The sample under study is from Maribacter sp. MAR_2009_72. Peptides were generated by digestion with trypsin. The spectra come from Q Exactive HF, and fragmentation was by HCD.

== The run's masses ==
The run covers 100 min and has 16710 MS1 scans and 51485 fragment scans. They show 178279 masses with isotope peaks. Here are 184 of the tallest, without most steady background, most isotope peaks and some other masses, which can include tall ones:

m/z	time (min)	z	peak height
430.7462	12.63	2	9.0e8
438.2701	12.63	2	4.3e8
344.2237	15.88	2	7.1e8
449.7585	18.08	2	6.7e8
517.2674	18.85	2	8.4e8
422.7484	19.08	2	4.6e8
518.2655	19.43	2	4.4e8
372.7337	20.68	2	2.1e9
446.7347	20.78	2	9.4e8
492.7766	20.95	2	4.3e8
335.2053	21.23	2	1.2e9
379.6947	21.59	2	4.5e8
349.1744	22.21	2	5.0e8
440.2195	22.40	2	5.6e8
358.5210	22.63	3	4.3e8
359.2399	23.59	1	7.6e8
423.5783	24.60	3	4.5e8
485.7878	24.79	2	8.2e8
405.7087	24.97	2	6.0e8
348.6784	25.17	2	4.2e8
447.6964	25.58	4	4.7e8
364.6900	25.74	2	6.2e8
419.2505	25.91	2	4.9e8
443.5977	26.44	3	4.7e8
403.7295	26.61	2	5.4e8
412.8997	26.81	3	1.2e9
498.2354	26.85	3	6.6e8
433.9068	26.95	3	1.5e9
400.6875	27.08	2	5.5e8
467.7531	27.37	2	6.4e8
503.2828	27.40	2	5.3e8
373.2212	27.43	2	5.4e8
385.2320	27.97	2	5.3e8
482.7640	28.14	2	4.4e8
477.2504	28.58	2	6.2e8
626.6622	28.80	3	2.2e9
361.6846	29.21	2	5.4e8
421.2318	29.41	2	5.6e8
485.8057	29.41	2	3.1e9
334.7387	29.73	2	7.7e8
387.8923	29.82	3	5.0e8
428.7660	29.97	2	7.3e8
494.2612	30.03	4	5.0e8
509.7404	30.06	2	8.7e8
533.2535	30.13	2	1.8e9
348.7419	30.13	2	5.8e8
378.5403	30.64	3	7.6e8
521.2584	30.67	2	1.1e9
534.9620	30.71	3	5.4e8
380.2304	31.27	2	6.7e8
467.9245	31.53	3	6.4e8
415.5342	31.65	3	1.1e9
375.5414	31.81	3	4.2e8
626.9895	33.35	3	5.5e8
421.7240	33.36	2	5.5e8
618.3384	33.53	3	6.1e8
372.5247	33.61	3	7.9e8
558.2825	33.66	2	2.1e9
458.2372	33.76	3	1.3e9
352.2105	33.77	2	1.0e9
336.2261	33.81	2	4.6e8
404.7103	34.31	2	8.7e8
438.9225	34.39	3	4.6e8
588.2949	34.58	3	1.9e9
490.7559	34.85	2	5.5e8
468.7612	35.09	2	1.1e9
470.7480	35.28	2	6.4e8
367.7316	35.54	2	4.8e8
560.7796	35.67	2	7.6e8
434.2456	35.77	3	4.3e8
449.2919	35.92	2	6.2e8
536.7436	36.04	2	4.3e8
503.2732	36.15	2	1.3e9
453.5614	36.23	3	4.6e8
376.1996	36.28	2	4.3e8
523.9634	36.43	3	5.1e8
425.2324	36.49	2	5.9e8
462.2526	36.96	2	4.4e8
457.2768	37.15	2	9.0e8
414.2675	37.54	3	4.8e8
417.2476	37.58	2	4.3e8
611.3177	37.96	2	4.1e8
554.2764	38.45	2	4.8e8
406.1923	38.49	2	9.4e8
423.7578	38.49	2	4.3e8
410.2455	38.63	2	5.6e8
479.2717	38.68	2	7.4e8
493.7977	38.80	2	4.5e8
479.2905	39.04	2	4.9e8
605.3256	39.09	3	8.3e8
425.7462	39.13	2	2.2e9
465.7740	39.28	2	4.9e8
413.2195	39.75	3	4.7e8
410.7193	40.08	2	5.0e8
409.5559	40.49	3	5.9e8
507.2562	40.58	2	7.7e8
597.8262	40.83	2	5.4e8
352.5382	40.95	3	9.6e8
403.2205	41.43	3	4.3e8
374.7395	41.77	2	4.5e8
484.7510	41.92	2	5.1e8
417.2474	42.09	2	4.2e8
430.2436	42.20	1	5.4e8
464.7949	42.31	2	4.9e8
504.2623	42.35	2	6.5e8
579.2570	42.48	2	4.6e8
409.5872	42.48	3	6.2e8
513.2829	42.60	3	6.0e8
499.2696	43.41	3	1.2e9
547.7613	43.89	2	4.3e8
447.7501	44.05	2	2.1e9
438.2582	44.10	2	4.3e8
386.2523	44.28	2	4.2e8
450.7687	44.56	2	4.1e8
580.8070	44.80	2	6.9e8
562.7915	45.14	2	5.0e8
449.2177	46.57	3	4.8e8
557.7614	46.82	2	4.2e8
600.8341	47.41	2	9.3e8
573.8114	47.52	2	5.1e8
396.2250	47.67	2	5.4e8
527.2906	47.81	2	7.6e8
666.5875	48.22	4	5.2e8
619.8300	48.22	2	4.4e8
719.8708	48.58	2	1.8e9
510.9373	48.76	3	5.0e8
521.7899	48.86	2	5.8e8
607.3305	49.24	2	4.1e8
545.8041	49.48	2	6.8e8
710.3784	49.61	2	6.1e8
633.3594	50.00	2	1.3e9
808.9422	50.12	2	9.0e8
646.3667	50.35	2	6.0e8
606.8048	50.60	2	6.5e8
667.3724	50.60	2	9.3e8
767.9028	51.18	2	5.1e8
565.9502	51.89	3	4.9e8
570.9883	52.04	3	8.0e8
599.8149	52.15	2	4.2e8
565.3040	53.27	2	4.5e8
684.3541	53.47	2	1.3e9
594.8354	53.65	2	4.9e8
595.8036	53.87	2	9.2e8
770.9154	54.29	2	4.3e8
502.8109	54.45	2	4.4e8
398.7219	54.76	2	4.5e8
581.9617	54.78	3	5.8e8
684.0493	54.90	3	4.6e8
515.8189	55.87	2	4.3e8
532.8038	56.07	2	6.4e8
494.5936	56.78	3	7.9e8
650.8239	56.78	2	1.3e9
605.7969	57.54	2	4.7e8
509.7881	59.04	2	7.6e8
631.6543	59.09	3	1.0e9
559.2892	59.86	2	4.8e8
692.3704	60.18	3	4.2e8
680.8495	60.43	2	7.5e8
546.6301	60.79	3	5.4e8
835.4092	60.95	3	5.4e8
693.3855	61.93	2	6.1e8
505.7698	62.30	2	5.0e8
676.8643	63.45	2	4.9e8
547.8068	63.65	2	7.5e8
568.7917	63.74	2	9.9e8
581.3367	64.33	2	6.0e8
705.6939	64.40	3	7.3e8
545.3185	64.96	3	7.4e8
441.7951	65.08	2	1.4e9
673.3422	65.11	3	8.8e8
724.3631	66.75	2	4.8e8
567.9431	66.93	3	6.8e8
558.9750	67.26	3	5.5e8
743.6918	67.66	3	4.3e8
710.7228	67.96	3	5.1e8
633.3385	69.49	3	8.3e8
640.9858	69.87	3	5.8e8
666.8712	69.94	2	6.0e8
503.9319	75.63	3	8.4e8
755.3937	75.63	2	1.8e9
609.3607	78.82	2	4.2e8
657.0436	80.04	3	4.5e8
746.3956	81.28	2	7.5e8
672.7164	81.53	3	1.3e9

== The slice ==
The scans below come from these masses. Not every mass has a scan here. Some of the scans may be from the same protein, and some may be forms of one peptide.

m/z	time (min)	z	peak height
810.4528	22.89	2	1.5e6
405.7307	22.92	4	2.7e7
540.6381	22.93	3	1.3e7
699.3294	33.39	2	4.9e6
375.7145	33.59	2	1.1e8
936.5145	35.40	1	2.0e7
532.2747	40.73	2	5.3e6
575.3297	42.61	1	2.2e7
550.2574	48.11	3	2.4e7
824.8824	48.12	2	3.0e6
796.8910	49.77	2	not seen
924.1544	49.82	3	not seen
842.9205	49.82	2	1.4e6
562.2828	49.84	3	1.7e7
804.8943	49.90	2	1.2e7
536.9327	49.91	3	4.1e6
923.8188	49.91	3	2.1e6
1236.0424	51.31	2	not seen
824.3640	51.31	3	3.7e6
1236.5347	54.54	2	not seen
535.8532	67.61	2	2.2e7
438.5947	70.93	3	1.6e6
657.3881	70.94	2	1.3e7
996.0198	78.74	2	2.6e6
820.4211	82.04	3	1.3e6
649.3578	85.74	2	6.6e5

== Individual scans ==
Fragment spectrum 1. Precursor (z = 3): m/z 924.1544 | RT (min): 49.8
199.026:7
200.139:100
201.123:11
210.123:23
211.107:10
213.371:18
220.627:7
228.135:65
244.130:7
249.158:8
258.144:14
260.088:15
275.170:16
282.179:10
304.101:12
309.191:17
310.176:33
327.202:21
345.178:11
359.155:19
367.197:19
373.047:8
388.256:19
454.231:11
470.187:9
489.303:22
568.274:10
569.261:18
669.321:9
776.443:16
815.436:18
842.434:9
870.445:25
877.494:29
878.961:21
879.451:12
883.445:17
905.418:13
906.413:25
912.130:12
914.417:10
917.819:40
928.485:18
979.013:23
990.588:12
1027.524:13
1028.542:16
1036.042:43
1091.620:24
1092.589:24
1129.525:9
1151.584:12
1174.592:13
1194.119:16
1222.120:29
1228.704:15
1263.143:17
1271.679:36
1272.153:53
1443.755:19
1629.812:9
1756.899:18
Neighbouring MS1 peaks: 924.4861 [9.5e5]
Ions assigned:
200.139,a2
201.123,TV internal
210.123,b2-H2O
211.107,b2-NH3
228.135,b2
244.130,VGS internal
258.144,y2-NH3
260.088,GSD internal
275.170,y2
309.191,b3-H2O
310.176,b3-NH3
327.202,b3
359.155,VGSD internal
367.197,b4-NH3
388.256,y3
454.231,b5-NH3
489.303,y4
568.274,b6-H2O
569.261,b6-NH3
776.443,y7
870.445,y16-NH3++
877.494,y8
878.961,y16++
917.819,precursor-H2O+++
928.485,y17++
979.013,y18++
990.588,y9
1027.524,y19-NH3++
1036.042,y19++
1091.620,y10
1092.589,y20++
1222.120,y23++
1228.704,y11
1263.143,y24-NH3++
1271.679,y24++
1443.755,y13
1756.899,y16
Sequence: QVVGSDINTVQNANTHTITSSLTLQK via the M+1 peak
Confidence in the match: confident, 99%
Next best: none in contention

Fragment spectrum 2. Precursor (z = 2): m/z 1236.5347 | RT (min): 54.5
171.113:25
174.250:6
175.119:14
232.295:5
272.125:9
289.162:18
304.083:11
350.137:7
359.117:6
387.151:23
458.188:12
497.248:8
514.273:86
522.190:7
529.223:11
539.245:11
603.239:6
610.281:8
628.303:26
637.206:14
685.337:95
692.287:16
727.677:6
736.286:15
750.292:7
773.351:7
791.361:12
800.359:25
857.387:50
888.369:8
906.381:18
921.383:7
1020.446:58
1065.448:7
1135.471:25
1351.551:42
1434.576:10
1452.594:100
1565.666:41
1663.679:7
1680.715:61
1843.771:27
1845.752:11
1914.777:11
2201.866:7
Ions assigned:
171.113,b2
175.119,y1
272.125,VGD internal
289.162,y2
359.117,GDDA internal
387.151,VGDD internal
497.248,y4-NH3
514.273,y4
539.245,b6-H2O
610.281,b7-H2O
628.303,b7
685.337,y6
773.351,b8-H2O
791.361,b8
800.359,y7
857.387,y8
888.369,b9-H2O
906.381,b9
1020.446,y9
1135.471,y10
1351.551,y12
1434.576,y13-H2O
1452.594,y13
1565.666,y14
1663.679,y15-NH3
1680.715,y15
1843.771,b18
1914.777,y17
2201.866,y20
Sequence: AVVGDDAYDITDTDYGN[+0.9840]GNPQNR via the M+1 peak
Confidence in the match: fairly confident, 90%
Next best: none in contention

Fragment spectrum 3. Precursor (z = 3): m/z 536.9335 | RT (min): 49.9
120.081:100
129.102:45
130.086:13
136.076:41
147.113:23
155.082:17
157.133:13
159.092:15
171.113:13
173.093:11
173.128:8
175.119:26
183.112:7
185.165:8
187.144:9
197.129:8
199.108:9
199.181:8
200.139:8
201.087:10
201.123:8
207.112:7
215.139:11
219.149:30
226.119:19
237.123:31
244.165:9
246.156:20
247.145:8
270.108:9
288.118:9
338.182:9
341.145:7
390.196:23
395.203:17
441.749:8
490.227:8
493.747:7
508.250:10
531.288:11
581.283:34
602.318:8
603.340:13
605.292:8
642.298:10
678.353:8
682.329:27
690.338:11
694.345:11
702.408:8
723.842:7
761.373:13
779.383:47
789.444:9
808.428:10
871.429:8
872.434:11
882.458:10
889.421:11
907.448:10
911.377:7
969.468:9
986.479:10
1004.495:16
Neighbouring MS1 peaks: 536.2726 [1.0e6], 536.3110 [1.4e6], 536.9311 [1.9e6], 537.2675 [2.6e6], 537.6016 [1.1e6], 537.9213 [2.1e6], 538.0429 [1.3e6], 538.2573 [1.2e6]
Ions assigned:
120.081,Imm-F
136.076,Imm-Y
155.082,PG internal
159.092,Imm-W
171.113,PT-CO internal
173.093,TA internal
175.119,y1
199.108,PT internal
219.149,a2
226.119,APG internal
247.145,b2
270.108,GET-H2O internal
288.118,GET internal
338.182,y2
390.196,y6++
395.203,y3
493.747,y9-H2O++
581.283,y4
605.292,b6
682.329,y5
761.373,y6-H2O
779.383,y6
907.448,y8
986.479,y9-H2O
1004.495,y9
Sequence: FVGETAPGAPTWGYR
Confidence in the match: confident, 99%
Next best: none in contention

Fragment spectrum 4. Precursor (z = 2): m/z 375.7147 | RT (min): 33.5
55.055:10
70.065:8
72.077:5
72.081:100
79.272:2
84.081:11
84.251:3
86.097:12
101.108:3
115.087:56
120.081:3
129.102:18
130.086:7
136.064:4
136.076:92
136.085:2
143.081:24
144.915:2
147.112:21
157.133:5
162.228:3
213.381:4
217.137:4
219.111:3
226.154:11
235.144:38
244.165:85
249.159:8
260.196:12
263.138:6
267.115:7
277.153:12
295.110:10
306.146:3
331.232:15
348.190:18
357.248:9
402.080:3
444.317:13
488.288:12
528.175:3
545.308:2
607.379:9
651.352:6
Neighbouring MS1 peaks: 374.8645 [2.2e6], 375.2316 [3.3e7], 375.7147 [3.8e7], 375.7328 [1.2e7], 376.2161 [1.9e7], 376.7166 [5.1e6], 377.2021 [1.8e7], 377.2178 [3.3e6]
Ions assigned: none made
Sequence: no confident match

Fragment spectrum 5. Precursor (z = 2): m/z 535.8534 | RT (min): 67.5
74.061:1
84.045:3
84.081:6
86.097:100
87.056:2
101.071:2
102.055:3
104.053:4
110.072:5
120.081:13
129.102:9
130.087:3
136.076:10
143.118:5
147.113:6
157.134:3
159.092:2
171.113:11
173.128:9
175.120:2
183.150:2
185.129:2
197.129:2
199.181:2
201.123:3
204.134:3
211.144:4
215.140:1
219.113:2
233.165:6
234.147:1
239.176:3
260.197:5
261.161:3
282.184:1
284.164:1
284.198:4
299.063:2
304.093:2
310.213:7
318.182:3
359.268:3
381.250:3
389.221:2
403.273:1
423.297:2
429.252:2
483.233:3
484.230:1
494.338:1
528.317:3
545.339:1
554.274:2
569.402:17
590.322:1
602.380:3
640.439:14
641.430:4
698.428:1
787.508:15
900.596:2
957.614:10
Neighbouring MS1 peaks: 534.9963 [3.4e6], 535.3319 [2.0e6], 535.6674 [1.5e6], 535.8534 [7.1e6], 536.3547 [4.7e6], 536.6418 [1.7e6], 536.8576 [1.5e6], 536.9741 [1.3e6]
Ions assigned:
84.081,Imm-K-NH3
86.097,Imm-L/I
120.081,Imm-F
129.102,y1-H2O
130.087,y1-NH3
143.118,a2
147.113,y1
171.113,b2
183.150,PL-CO internal
211.144,PL internal
219.113,FA internal
233.165,LF-CO internal
260.197,y2
261.161,LF internal
282.184,APL internal
284.198,b3
310.213,PLV internal
318.182,GLF internal
359.268,y3
381.250,APLV internal
389.221,GLFA internal
423.297,PLVI internal
429.252,LFAP internal
569.402,y5
640.439,y6
787.508,y7
900.596,y8
957.614,y9
Sequence: IGLFAPLVIK
Confidence in the match: confident, 99%
Next best: none in contention

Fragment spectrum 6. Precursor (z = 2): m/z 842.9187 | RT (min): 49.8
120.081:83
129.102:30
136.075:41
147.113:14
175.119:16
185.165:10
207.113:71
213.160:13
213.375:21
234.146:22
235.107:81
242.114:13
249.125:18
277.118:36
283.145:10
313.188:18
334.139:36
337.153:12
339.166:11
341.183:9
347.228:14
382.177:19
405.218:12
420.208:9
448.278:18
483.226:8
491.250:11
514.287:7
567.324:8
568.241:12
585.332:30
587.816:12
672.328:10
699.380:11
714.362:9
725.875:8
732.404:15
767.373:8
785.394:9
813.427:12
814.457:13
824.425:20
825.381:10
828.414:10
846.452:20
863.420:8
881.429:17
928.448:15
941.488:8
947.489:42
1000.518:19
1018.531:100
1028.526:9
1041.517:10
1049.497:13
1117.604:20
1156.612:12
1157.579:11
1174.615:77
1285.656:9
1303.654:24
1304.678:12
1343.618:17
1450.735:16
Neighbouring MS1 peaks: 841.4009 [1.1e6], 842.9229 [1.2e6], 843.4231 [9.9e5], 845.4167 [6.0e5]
Ions assigned:
120.081,Imm-F
129.102,y1-H2O
136.075,Imm-Y
147.113,y1
207.113,a2
234.146,y2
235.107,b2
249.125,FE-CO internal
277.118,FE internal
334.139,FEG internal
347.228,y3
382.177,b3
448.278,y4
567.324,y5-H2O
568.241,b5
585.332,y5
587.816,y11++
725.875,y13++
732.404,y6
846.452,y7
947.489,y8
1000.518,y9-H2O
1018.531,y9
1117.604,y10
1156.612,y11-H2O
1157.579,y11-NH3
1174.615,y11
1285.656,y12-H2O
1303.654,y12
1450.735,y13
Sequence: AYFEGVATNFHTLSK
Confidence in the match: confident, 99%
Next best: none in contention

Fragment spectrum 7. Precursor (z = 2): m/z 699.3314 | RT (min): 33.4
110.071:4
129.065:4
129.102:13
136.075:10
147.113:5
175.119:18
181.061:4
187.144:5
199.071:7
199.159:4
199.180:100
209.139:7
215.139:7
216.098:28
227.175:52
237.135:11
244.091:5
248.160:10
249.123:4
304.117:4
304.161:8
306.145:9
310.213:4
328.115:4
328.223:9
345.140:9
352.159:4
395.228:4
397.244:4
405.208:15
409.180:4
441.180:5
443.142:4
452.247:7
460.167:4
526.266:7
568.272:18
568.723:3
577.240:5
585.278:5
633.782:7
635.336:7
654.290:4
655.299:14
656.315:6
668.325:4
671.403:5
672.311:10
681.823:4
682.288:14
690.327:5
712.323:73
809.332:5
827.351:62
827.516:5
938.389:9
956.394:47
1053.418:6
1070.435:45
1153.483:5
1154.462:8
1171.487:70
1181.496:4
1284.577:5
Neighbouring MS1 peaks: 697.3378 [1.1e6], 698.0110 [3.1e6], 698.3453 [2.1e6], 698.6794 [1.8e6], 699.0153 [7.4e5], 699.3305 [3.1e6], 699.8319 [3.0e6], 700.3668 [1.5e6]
Ions assigned:
136.075,Imm-Y
175.119,y1
187.144,LT-CO internal
199.180,a2
215.139,LT internal
216.098,TN internal
227.175,b2
244.091,NE internal
304.161,y2
310.213,b3-H2O
328.223,b3
345.140,TNE internal
405.208,y3
460.167,TNED internal
568.272,y4
577.240,y10-H2O++
633.782,y11-H2O++
655.299,y5
668.325,b6-H2O
690.327,precursor-H2O++
712.323,y6
827.351,y7
938.389,y8-H2O
956.394,y8
1053.418,y9-NH3
1070.435,y9
1153.483,y10-H2O
1154.462,y10-NH3
1171.487,y10
1284.577,y11
Sequence: LLTNEDGSYTER
Confidence in the match: confident, 99%
Next best: none in contention

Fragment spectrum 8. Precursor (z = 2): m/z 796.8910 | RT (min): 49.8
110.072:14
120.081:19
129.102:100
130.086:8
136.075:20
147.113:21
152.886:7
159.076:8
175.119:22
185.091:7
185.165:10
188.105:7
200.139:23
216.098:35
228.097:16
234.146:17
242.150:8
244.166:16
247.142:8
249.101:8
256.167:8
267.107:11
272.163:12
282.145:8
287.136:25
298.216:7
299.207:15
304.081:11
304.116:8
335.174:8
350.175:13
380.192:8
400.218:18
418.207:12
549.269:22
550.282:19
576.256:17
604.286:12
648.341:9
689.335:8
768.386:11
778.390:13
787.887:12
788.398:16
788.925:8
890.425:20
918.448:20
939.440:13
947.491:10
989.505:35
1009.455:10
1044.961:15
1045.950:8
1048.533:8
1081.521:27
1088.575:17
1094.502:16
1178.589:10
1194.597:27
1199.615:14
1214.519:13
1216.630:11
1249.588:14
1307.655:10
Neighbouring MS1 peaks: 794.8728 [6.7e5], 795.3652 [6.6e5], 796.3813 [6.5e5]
Ions assigned:
129.102,y1-H2O
130.086,y1-NH3
147.113,y1
159.076,b2
228.097,b3-H2O
234.146,y2
549.269,y4
604.286,b6
648.341,y5
787.887,precursor-H2O++
890.425,y7
989.505,y8
1088.575,y9
1199.615,y10-NH3
1216.630,y10
Sequence: ASSMQVVNQVWESK
Confidence in the match: confident, 99%
Next best: none in contention

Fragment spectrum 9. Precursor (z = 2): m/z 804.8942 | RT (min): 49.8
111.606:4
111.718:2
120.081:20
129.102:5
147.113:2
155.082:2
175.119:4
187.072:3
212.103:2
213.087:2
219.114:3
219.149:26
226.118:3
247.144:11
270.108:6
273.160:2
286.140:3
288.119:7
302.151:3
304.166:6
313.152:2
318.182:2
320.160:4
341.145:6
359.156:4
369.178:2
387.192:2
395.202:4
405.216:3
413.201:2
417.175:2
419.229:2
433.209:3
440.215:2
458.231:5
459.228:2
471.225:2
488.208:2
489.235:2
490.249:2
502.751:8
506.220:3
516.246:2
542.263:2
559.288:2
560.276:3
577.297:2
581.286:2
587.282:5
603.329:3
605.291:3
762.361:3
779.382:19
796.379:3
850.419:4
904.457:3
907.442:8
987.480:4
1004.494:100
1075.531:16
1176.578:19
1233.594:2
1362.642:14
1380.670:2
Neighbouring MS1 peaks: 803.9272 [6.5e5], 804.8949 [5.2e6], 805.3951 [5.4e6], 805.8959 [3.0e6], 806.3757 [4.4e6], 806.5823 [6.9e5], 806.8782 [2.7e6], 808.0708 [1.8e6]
Same neutral mass as scan 3, in a different charge state and at about the same time. Shared peaks include scan 3's b2, b6, y1, y3, y4, y6, y8 and y9.
Ions assigned:
120.081,Imm-F
155.082,PG internal
175.119,y1
187.072,GE internal
219.149,a2
226.118,APG internal
247.144,b2
270.108,GET-H2O internal
286.140,VGE internal
288.119,GET internal
304.166,b3
359.156,GETA internal
395.202,y3
405.216,a4
433.209,b4
502.751,y9++
516.246,b5-H2O
577.297,a6
581.286,y4
587.282,b6-H2O
605.291,b6
762.361,y6-NH3
779.382,y6
796.379,precursor-NH3++
850.419,y7
907.442,y8
1004.494,y9
1075.531,y10
1176.578,y11
1362.642,y13
Sequence: FVGETAPGAPTWGYR
Confidence in the match: confident, 99%
Next best: none in contention

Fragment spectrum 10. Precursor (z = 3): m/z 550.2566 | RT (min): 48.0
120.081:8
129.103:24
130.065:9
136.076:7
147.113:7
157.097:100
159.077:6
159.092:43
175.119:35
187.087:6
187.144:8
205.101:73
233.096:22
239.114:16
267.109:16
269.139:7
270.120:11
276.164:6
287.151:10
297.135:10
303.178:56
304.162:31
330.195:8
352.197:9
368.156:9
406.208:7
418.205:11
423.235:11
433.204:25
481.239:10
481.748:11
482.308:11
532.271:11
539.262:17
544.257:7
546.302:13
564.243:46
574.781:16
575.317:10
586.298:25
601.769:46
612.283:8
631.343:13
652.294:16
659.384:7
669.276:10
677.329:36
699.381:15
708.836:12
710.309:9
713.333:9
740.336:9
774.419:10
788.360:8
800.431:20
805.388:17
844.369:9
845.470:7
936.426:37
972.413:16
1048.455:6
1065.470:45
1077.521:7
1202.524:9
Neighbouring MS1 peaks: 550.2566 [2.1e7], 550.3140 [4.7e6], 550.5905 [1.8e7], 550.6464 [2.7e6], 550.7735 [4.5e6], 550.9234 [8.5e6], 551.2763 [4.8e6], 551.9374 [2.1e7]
Ions assigned:
175.119,y1
205.101,a2
233.096,b2
239.114,TH internal
267.109,HE internal
304.162,y2
352.197,LTH internal
368.156,THE internal
433.204,y3
481.239,LTHE internal
544.257,precursor-H2O+++
564.243,y4
601.769,y9++
652.294,y10++
677.329,y5
708.836,y11++
713.333,b6
788.360,y6-NH3
805.388,y6
844.369,b7
936.426,y7
1065.470,y8
1202.524,y9
Sequence: TMLTHEMQLMEER
Confidence in the match: confident, 99%
Next best: none in contention

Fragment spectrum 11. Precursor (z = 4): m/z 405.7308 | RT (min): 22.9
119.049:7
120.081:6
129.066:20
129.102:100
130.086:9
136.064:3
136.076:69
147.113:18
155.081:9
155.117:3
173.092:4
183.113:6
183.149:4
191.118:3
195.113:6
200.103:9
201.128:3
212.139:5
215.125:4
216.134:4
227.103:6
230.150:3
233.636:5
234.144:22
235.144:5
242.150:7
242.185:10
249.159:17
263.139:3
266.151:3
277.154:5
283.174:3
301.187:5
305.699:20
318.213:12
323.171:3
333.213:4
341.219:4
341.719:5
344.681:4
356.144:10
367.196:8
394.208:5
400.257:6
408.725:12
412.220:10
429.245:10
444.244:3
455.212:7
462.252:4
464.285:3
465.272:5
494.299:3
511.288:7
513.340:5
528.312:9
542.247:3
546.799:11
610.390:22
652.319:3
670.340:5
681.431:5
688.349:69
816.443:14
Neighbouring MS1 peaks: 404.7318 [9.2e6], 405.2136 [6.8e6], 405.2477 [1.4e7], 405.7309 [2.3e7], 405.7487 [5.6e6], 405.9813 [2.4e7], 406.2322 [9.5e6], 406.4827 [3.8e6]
Ions assigned:
129.102,y1-H2O
130.086,y1-NH3
136.076,Imm-Y
147.113,y1
155.081,TA-H2O internal
173.092,TA internal
212.139,b2-H2O
215.125,b4++
216.134,y2-H2O
227.103,PE internal
230.150,b2
234.144,y2
235.144,VY-CO internal
242.185,LK internal
249.159,YL-CO internal
263.139,VY internal
277.154,YL internal
283.174,b3-H2O
301.187,b3
333.213,y3
344.681,y6++
356.144,PEE internal
408.725,y7++
412.220,b4-NH3
429.245,b4
444.244,y4-H2O
455.212,PEEV internal
462.252,y4
465.272,y8++
511.288,b5-NH3
528.312,b5
542.247,PEEVS internal
546.799,y9++
670.340,y6-H2O
688.349,y6
816.443,y7
Sequence: KTAQVYLKPEEVSK
Confidence in the match: confident, 99%
Next best: none in contention
Likely also present: GAAPLGPVK, charge 2, m/z 405.25; its peaks: b2 129.066, b3 200.103, y4 400.257, y5 513.340, y6 610.390, y7 681.431

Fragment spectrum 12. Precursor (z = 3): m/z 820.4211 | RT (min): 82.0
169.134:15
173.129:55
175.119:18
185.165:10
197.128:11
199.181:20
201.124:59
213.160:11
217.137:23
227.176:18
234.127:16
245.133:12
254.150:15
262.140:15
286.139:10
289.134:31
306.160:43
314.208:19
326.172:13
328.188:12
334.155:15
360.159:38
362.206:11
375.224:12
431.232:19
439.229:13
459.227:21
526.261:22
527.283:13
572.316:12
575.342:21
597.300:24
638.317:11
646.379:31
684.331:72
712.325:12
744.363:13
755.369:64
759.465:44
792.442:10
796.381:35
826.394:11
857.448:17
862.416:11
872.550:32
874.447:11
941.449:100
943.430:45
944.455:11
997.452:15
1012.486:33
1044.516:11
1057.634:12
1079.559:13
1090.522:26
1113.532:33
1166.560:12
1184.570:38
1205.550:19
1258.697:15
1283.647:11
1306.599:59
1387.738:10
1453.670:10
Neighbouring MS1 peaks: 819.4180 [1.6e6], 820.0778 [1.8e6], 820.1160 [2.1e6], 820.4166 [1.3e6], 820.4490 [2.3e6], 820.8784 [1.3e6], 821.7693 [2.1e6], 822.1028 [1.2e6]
Ions assigned: none made
Sequence: unknown

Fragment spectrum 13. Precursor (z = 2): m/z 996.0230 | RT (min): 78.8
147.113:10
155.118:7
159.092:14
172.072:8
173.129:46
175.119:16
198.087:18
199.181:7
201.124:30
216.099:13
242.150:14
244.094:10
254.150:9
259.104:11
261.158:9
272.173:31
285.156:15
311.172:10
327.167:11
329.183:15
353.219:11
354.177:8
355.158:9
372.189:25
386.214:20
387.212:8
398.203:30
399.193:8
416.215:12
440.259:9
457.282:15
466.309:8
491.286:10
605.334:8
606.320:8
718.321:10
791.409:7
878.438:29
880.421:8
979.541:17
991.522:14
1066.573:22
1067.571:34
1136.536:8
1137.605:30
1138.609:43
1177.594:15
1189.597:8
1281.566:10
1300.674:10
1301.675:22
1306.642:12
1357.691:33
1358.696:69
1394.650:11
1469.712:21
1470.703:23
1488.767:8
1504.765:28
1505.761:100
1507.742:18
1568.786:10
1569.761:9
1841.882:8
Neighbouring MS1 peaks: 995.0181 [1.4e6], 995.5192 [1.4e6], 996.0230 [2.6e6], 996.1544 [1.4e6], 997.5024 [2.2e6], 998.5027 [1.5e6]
Ions assigned:
147.113,y1
254.150,b3-H2O
261.158,y2
353.219,b4-H2O
466.309,b5-H2O
1281.566,y11
1394.650,y12
1470.703,b14
1507.742,y13
Sequence: ALSVLLIDDSDVDNFINK
Confidence in the match: fairly confident, 90%
Next best: none in contention

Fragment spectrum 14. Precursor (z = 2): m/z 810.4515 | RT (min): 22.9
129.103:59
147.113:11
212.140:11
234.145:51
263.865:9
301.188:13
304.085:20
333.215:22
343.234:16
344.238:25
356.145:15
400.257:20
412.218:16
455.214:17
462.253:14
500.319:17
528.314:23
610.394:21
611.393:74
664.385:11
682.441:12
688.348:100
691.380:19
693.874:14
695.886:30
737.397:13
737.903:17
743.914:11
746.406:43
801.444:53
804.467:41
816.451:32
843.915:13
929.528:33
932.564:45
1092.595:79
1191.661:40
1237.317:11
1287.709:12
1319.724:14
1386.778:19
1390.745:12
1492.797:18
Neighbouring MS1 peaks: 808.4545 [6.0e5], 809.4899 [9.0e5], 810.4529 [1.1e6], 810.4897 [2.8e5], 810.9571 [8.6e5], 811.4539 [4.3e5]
Same neutral mass as scan 11, at another charge and at about the same time. The peaks in common include that scan's b3, b5, y1, y2, y3, y4, y6 and y7.
Ions assigned:
129.103,y1-H2O
147.113,y1
212.140,b2-H2O
234.145,y2
301.188,b3
333.215,y3
356.145,PEE internal
412.218,b4-NH3
455.214,PEEV internal
462.253,y4
500.319,a5
528.314,b5
688.348,y6
691.380,b6
693.874,b12++
695.886,y12++
737.397,b13++
737.903,y13-NH3++
746.406,y13++
801.444,precursor-H2O++
804.467,b7
816.451,y7
929.528,y8
932.564,b8
1092.595,y9
1191.661,y10
1287.709,b11
1319.724,y11
1386.778,b12
1390.745,y12
Sequence: KTAQVYLKPEEVSK
Confidence in the match: confident, 99%
Next best: none in contention

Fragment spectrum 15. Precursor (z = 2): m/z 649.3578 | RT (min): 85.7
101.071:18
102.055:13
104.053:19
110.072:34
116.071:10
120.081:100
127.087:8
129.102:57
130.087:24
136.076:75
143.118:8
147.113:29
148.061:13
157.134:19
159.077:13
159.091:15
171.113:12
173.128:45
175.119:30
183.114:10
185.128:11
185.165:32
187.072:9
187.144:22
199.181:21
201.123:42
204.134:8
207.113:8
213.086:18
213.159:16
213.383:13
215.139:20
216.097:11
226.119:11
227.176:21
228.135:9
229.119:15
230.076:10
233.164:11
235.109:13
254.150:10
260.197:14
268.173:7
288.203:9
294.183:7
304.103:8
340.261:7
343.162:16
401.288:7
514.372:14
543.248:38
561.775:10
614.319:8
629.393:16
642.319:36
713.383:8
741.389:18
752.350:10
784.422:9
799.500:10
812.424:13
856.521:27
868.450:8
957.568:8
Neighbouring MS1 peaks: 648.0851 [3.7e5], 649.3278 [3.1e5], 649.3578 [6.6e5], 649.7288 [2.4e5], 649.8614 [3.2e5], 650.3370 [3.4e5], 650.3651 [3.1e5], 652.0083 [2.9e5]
Ions assigned: none made
Sequence: none found

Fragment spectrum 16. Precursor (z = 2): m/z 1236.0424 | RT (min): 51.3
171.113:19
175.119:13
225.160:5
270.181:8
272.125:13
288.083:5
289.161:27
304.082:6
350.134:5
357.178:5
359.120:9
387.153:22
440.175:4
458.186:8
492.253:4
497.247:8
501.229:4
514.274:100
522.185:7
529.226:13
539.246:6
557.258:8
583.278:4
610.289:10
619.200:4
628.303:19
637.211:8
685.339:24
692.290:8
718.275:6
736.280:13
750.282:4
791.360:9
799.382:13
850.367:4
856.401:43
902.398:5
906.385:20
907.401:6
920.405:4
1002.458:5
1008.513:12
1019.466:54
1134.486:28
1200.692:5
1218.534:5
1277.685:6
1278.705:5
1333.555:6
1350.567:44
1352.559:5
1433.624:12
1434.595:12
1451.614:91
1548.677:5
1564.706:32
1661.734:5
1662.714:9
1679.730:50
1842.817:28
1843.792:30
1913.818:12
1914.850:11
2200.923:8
Ions assigned:
171.113,b2
175.119,y1
270.181,b3
272.125,VGD internal
288.083,GDD internal
289.161,y2
350.134,DAY internal
359.120,GDDA internal
387.153,VGDD internal
497.247,y4-NH3
514.274,y4
539.246,b6-H2O
557.258,b6
610.289,b7-H2O
628.303,b7
685.339,y6
791.360,b8
799.382,y7
856.401,y8
906.385,b9
1019.466,b10
1134.486,y10
1333.555,y12-NH3
1350.567,y12
1433.624,b14-H2O
1434.595,y13-NH3
1451.614,b14
1564.706,y14
1661.734,y15-H2O
1662.714,y15-NH3
1679.730,y15
1913.818,y17
2200.923,y20
Sequence: AVVGDDAYDITDTDYGNGNPQNR via the M+1 peak
Confidence in the match: confident, 99%
Next best: none in contention

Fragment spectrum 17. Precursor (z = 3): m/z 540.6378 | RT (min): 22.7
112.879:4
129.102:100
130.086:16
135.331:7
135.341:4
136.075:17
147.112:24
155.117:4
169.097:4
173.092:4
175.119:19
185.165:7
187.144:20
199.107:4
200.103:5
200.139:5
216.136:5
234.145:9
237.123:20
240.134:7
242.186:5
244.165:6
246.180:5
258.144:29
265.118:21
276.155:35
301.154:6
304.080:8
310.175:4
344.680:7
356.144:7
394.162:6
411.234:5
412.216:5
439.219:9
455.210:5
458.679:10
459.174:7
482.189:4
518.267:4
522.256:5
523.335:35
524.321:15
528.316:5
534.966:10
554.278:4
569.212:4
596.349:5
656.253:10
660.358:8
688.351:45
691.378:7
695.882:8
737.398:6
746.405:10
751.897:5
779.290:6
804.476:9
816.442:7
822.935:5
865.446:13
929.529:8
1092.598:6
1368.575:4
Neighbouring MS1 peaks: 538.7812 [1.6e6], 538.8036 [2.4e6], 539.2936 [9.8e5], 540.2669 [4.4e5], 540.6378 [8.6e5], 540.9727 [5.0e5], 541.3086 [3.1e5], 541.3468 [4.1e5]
The same neutral mass as scan 11, at another charge and at about the same time. Shared peaks include that scan's b5, y1, y2, y6, y6++ and y7.
Ions assigned:
129.102,y1-H2O
130.086,y1-NH3
136.075,Imm-Y
147.112,y1
216.136,y2-H2O
234.145,y2
344.680,y6++
356.144,PEE internal
411.234,b4-H2O
412.216,b4-NH3
455.210,PEEV internal
528.316,b5
534.966,precursor-NH3+++
660.358,y11++
688.351,y6
691.378,b6
695.882,y12++
737.398,b13++
746.405,y13++
816.442,y7
929.529,y8
1092.598,y9
Sequence: KTAQVYLKPEEVSK
Confidence in the match: confident, 99%
Next best: none in contention

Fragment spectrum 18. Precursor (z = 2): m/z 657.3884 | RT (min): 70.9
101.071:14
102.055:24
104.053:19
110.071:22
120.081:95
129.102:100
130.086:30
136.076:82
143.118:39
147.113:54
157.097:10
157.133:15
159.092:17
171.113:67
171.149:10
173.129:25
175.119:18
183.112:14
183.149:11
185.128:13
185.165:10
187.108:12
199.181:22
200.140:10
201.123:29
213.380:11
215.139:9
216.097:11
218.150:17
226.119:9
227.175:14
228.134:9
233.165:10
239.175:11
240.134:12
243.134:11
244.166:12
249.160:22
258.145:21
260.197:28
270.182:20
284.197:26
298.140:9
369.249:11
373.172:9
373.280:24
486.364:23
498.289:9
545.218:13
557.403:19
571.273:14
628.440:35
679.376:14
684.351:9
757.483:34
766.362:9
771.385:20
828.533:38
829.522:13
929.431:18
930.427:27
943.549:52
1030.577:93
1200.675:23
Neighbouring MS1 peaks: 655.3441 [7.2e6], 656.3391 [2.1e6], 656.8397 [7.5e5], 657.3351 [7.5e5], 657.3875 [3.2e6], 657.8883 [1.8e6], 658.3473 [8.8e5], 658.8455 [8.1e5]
Ions assigned:
102.055,Imm-E
129.102,y1-H2O
130.086,y1-NH3
143.118,a2
147.113,y1
171.113,b2
240.134,GLS-H2O internal
258.145,GLS internal
260.197,y2
284.197,b3
369.249,AALL internal
373.172,GLSD internal
373.280,y3
486.364,y4
557.403,y5
628.440,y6
757.483,y7
943.549,y9
1030.577,y10
1200.675,y12
Sequence: LGLSDAEAALLIK
Confidence in the match: confident, 99%
Next best: none in contention

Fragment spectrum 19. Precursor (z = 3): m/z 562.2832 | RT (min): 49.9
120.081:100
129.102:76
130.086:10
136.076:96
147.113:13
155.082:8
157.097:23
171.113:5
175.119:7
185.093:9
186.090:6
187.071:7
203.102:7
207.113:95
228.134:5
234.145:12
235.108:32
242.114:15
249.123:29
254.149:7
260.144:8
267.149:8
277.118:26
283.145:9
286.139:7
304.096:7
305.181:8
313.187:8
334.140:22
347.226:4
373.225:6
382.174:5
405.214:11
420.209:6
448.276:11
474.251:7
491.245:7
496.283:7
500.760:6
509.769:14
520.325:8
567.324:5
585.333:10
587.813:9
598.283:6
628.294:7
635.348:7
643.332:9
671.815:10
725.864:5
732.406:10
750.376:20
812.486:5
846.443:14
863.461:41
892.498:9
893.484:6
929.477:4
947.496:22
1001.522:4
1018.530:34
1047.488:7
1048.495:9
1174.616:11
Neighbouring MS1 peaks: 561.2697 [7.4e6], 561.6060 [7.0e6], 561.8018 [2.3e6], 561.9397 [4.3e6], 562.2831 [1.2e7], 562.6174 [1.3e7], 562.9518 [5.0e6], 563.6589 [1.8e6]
The same neutral mass as scan 6, at another charge and at about the same time. Shared peaks include scan 6's y5, y6, y7, y8, y9, y11, y11++ and y13++.
Ions assigned:
120.081,Imm-F
129.102,y1-H2O
130.086,y1-NH3
136.076,Imm-Y
147.113,y1
157.097,GV internal
171.113,VA internal
187.071,EG internal
207.113,a2
228.134,GVA internal
234.145,y2
235.108,b2
249.123,FE-CO internal
277.118,FE internal
286.139,EGV internal
334.140,FEG internal
347.226,y3
382.174,b3
448.276,y4
474.251,y8++
500.760,y9-H2O++
509.769,y9++
567.324,y5-H2O
585.333,y5
587.813,y11++
643.332,y12-H2O++
725.864,y13++
732.406,y6
846.443,y7
929.477,y8-H2O
947.496,y8
1018.530,y9
1174.616,y11
Sequence: AYFEGVATNFHTLSK
Confidence in the match: confident, 99%
Next best: none in contention

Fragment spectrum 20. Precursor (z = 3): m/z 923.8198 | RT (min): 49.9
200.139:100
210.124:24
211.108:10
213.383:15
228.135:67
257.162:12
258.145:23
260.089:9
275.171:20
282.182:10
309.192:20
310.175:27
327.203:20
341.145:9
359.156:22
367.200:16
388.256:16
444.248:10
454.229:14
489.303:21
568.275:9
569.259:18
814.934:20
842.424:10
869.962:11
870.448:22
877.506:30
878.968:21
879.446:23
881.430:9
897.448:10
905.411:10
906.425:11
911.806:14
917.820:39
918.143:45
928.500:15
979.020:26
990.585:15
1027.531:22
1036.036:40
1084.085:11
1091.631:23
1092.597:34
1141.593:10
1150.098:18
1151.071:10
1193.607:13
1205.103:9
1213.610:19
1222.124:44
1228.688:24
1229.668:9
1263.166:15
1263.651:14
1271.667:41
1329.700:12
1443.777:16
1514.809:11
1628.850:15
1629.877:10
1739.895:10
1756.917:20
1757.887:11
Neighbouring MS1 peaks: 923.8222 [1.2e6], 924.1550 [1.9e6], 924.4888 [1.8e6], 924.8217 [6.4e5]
Ions assigned:
200.139,a2
210.124,b2-H2O
211.108,b2-NH3
228.135,b2
257.162,y2-H2O
258.145,y2-NH3
260.089,GSD internal
275.171,y2
309.192,b3-H2O
310.175,b3-NH3
327.203,b3
359.156,VGSD internal
367.200,b4-NH3
388.256,y3
454.229,b5-NH3
489.303,y4
568.275,b6-H2O
569.259,b6-NH3
814.934,y15++
869.962,y16-H2O++
870.448,y16-NH3++
877.506,y8
878.968,y16++
881.430,b17-H2O++
917.820,precursor-H2O+++
918.143,precursor-NH3+++
928.500,y17++
979.020,y18++
990.585,y9
1027.531,y19-NH3++
1036.036,y19++
1084.085,y20-NH3++
1091.631,y10
1092.597,y20++
1141.593,b11
1150.098,y21++
1193.607,y22++
1213.610,y23-NH3++
1222.124,y23++
1228.688,y11
1271.667,y24++
1443.777,y13
1514.809,y14
1628.850,y15
1739.895,y16-NH3
1756.917,y16
Sequence: QVVGSDINTVQNANTHTITSSLTLQK
Confidence in the match: confident, 99%
Next best: none in contention

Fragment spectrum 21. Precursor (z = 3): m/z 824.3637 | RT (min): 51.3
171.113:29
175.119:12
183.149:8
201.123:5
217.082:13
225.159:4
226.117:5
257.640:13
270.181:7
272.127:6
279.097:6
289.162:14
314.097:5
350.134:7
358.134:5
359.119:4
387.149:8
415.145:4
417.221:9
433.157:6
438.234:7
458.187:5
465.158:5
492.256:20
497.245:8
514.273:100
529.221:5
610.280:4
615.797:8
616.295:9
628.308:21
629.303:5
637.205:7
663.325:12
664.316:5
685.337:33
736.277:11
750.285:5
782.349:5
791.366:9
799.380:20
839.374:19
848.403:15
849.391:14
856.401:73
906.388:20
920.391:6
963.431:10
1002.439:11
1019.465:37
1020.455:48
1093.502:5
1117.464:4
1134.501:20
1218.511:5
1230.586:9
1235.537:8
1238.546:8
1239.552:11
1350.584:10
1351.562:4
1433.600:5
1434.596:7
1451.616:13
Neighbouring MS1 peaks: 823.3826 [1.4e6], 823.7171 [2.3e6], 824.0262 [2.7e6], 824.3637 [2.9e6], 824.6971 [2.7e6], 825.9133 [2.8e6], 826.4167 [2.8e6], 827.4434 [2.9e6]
Ions assigned:
171.113,b2
175.119,y1
217.082,TD internal
226.117,PQ internal
257.640,y4++
270.181,b3
279.097,YD internal
289.162,y2
350.134,DAY internal
359.119,GDDA internal
387.149,VGDD internal
417.221,y3
433.157,TDTD internal
465.158,DDAY internal
497.245,y4-NH3
514.273,y4
610.280,b7-H2O
685.337,y6
782.349,y7-NH3
799.380,y7
839.374,y8-NH3
856.401,y8
906.388,b9
1002.439,y9-NH3
1019.465,b10
1117.464,y10-NH3
1134.501,y10
1218.511,y11-NH3
1235.537,b12
1433.600,b14-H2O
1434.596,y13-NH3
1451.616,b14
Sequence: AVVGDDAYDITDTDYGNGNPQNR via the M+1 peak
Confidence in the match: confident, 99%
Next best: none in contention

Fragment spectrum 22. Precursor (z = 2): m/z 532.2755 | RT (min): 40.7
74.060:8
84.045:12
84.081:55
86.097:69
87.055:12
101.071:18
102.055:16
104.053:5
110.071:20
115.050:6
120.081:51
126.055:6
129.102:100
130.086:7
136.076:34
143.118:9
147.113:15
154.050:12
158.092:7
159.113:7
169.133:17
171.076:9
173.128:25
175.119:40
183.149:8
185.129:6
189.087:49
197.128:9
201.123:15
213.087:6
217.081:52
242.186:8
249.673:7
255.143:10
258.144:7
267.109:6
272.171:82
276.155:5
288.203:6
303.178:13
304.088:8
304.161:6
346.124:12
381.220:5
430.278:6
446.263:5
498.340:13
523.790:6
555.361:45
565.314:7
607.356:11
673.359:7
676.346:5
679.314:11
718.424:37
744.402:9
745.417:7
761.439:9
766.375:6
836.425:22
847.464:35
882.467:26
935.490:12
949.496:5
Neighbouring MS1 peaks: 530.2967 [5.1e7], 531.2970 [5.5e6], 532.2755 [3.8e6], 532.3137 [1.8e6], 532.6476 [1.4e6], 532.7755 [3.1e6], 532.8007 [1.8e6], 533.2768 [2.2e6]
Ions assigned:
84.045,Imm-E-H2O
86.097,Imm-L/I
102.055,Imm-E
136.076,Imm-Y
158.092,y1-NH3
175.119,y1
189.087,a2
217.081,b2
249.673,y4++
288.203,y2
346.124,b3
498.340,y4
555.361,y5
718.424,y6
847.464,y7
Sequence: SEEYGPLIR
Confidence in the match: confident, 99%
Next best: none in contention

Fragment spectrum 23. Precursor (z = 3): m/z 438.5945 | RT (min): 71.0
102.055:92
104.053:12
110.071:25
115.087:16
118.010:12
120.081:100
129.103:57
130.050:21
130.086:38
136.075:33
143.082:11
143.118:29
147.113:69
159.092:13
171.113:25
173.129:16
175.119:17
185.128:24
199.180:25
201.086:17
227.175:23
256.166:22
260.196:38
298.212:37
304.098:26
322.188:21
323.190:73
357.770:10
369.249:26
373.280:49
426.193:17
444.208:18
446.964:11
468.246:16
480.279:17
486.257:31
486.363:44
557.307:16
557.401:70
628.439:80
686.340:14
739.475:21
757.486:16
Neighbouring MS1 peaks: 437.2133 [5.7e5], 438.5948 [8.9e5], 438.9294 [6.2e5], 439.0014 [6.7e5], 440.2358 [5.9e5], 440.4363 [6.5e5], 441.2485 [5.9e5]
The same neutral mass as scan 18, in a different charge state and at about the same time. Recurring here: that scan's b2, y1, y2, y3, y4, y5, y6 and y7.
Ions assigned:
102.055,Imm-E
115.087,AA-CO internal
129.103,y1-H2O
130.086,y1-NH3
143.082,AA internal
143.118,a2
147.113,y1
171.113,b2
185.128,AL internal
199.180,LL-CO internal
201.086,AE internal
227.175,LL internal
256.166,AAL internal
260.196,y2
298.212,ALL internal
369.249,AALL internal
373.280,y3
468.246,b5-H2O
486.257,b5
486.363,y4
557.401,y5
628.439,y6
686.340,b7
739.475,y7-H2O
757.486,y7
Sequence: LGLSDAEAALLIK
Confidence in the match: confident, 99%
Next best: none in contention

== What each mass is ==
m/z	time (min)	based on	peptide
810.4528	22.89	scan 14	KTAQVYLKPEEVSK
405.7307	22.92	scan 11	KTAQVYLKPEEVSK
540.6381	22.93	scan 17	KTAQVYLKPEEVSK
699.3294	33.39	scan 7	LLTNEDGSYTER
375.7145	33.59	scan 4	unknown
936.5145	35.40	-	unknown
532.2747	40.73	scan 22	SEEYGPLIR
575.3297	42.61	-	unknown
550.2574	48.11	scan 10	TMLTHEMQLMEER
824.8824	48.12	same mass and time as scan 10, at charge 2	TMLTHEMQLMEER
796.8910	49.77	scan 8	ASSMQVVNQVWESK
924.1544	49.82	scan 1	QVVGSDINTVQNANTHTITSSLTLQK via the M+1 peak
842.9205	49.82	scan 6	AYFEGVATNFHTLSK
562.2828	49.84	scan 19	AYFEGVATNFHTLSK
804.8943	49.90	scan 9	FVGETAPGAPTWGYR
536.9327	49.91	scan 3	FVGETAPGAPTWGYR
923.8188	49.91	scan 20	QVVGSDINTVQNANTHTITSSLTLQK
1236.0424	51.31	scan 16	AVVGDDAYDITDTDYGNGNPQNR via the M+1 peak
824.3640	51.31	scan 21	AVVGDDAYDITDTDYGNGNPQNR via the M+1 peak
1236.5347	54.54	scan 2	AVVGDDAYDITDTDYGN[+0.9840]GNPQNR via the M+1 peak
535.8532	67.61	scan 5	IGLFAPLVIK
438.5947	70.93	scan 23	LGLSDAEAALLIK
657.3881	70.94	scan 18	LGLSDAEAALLIK
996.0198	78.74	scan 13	ALSVLLIDDSDVDNFINK
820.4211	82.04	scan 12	unknown
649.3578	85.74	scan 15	unknown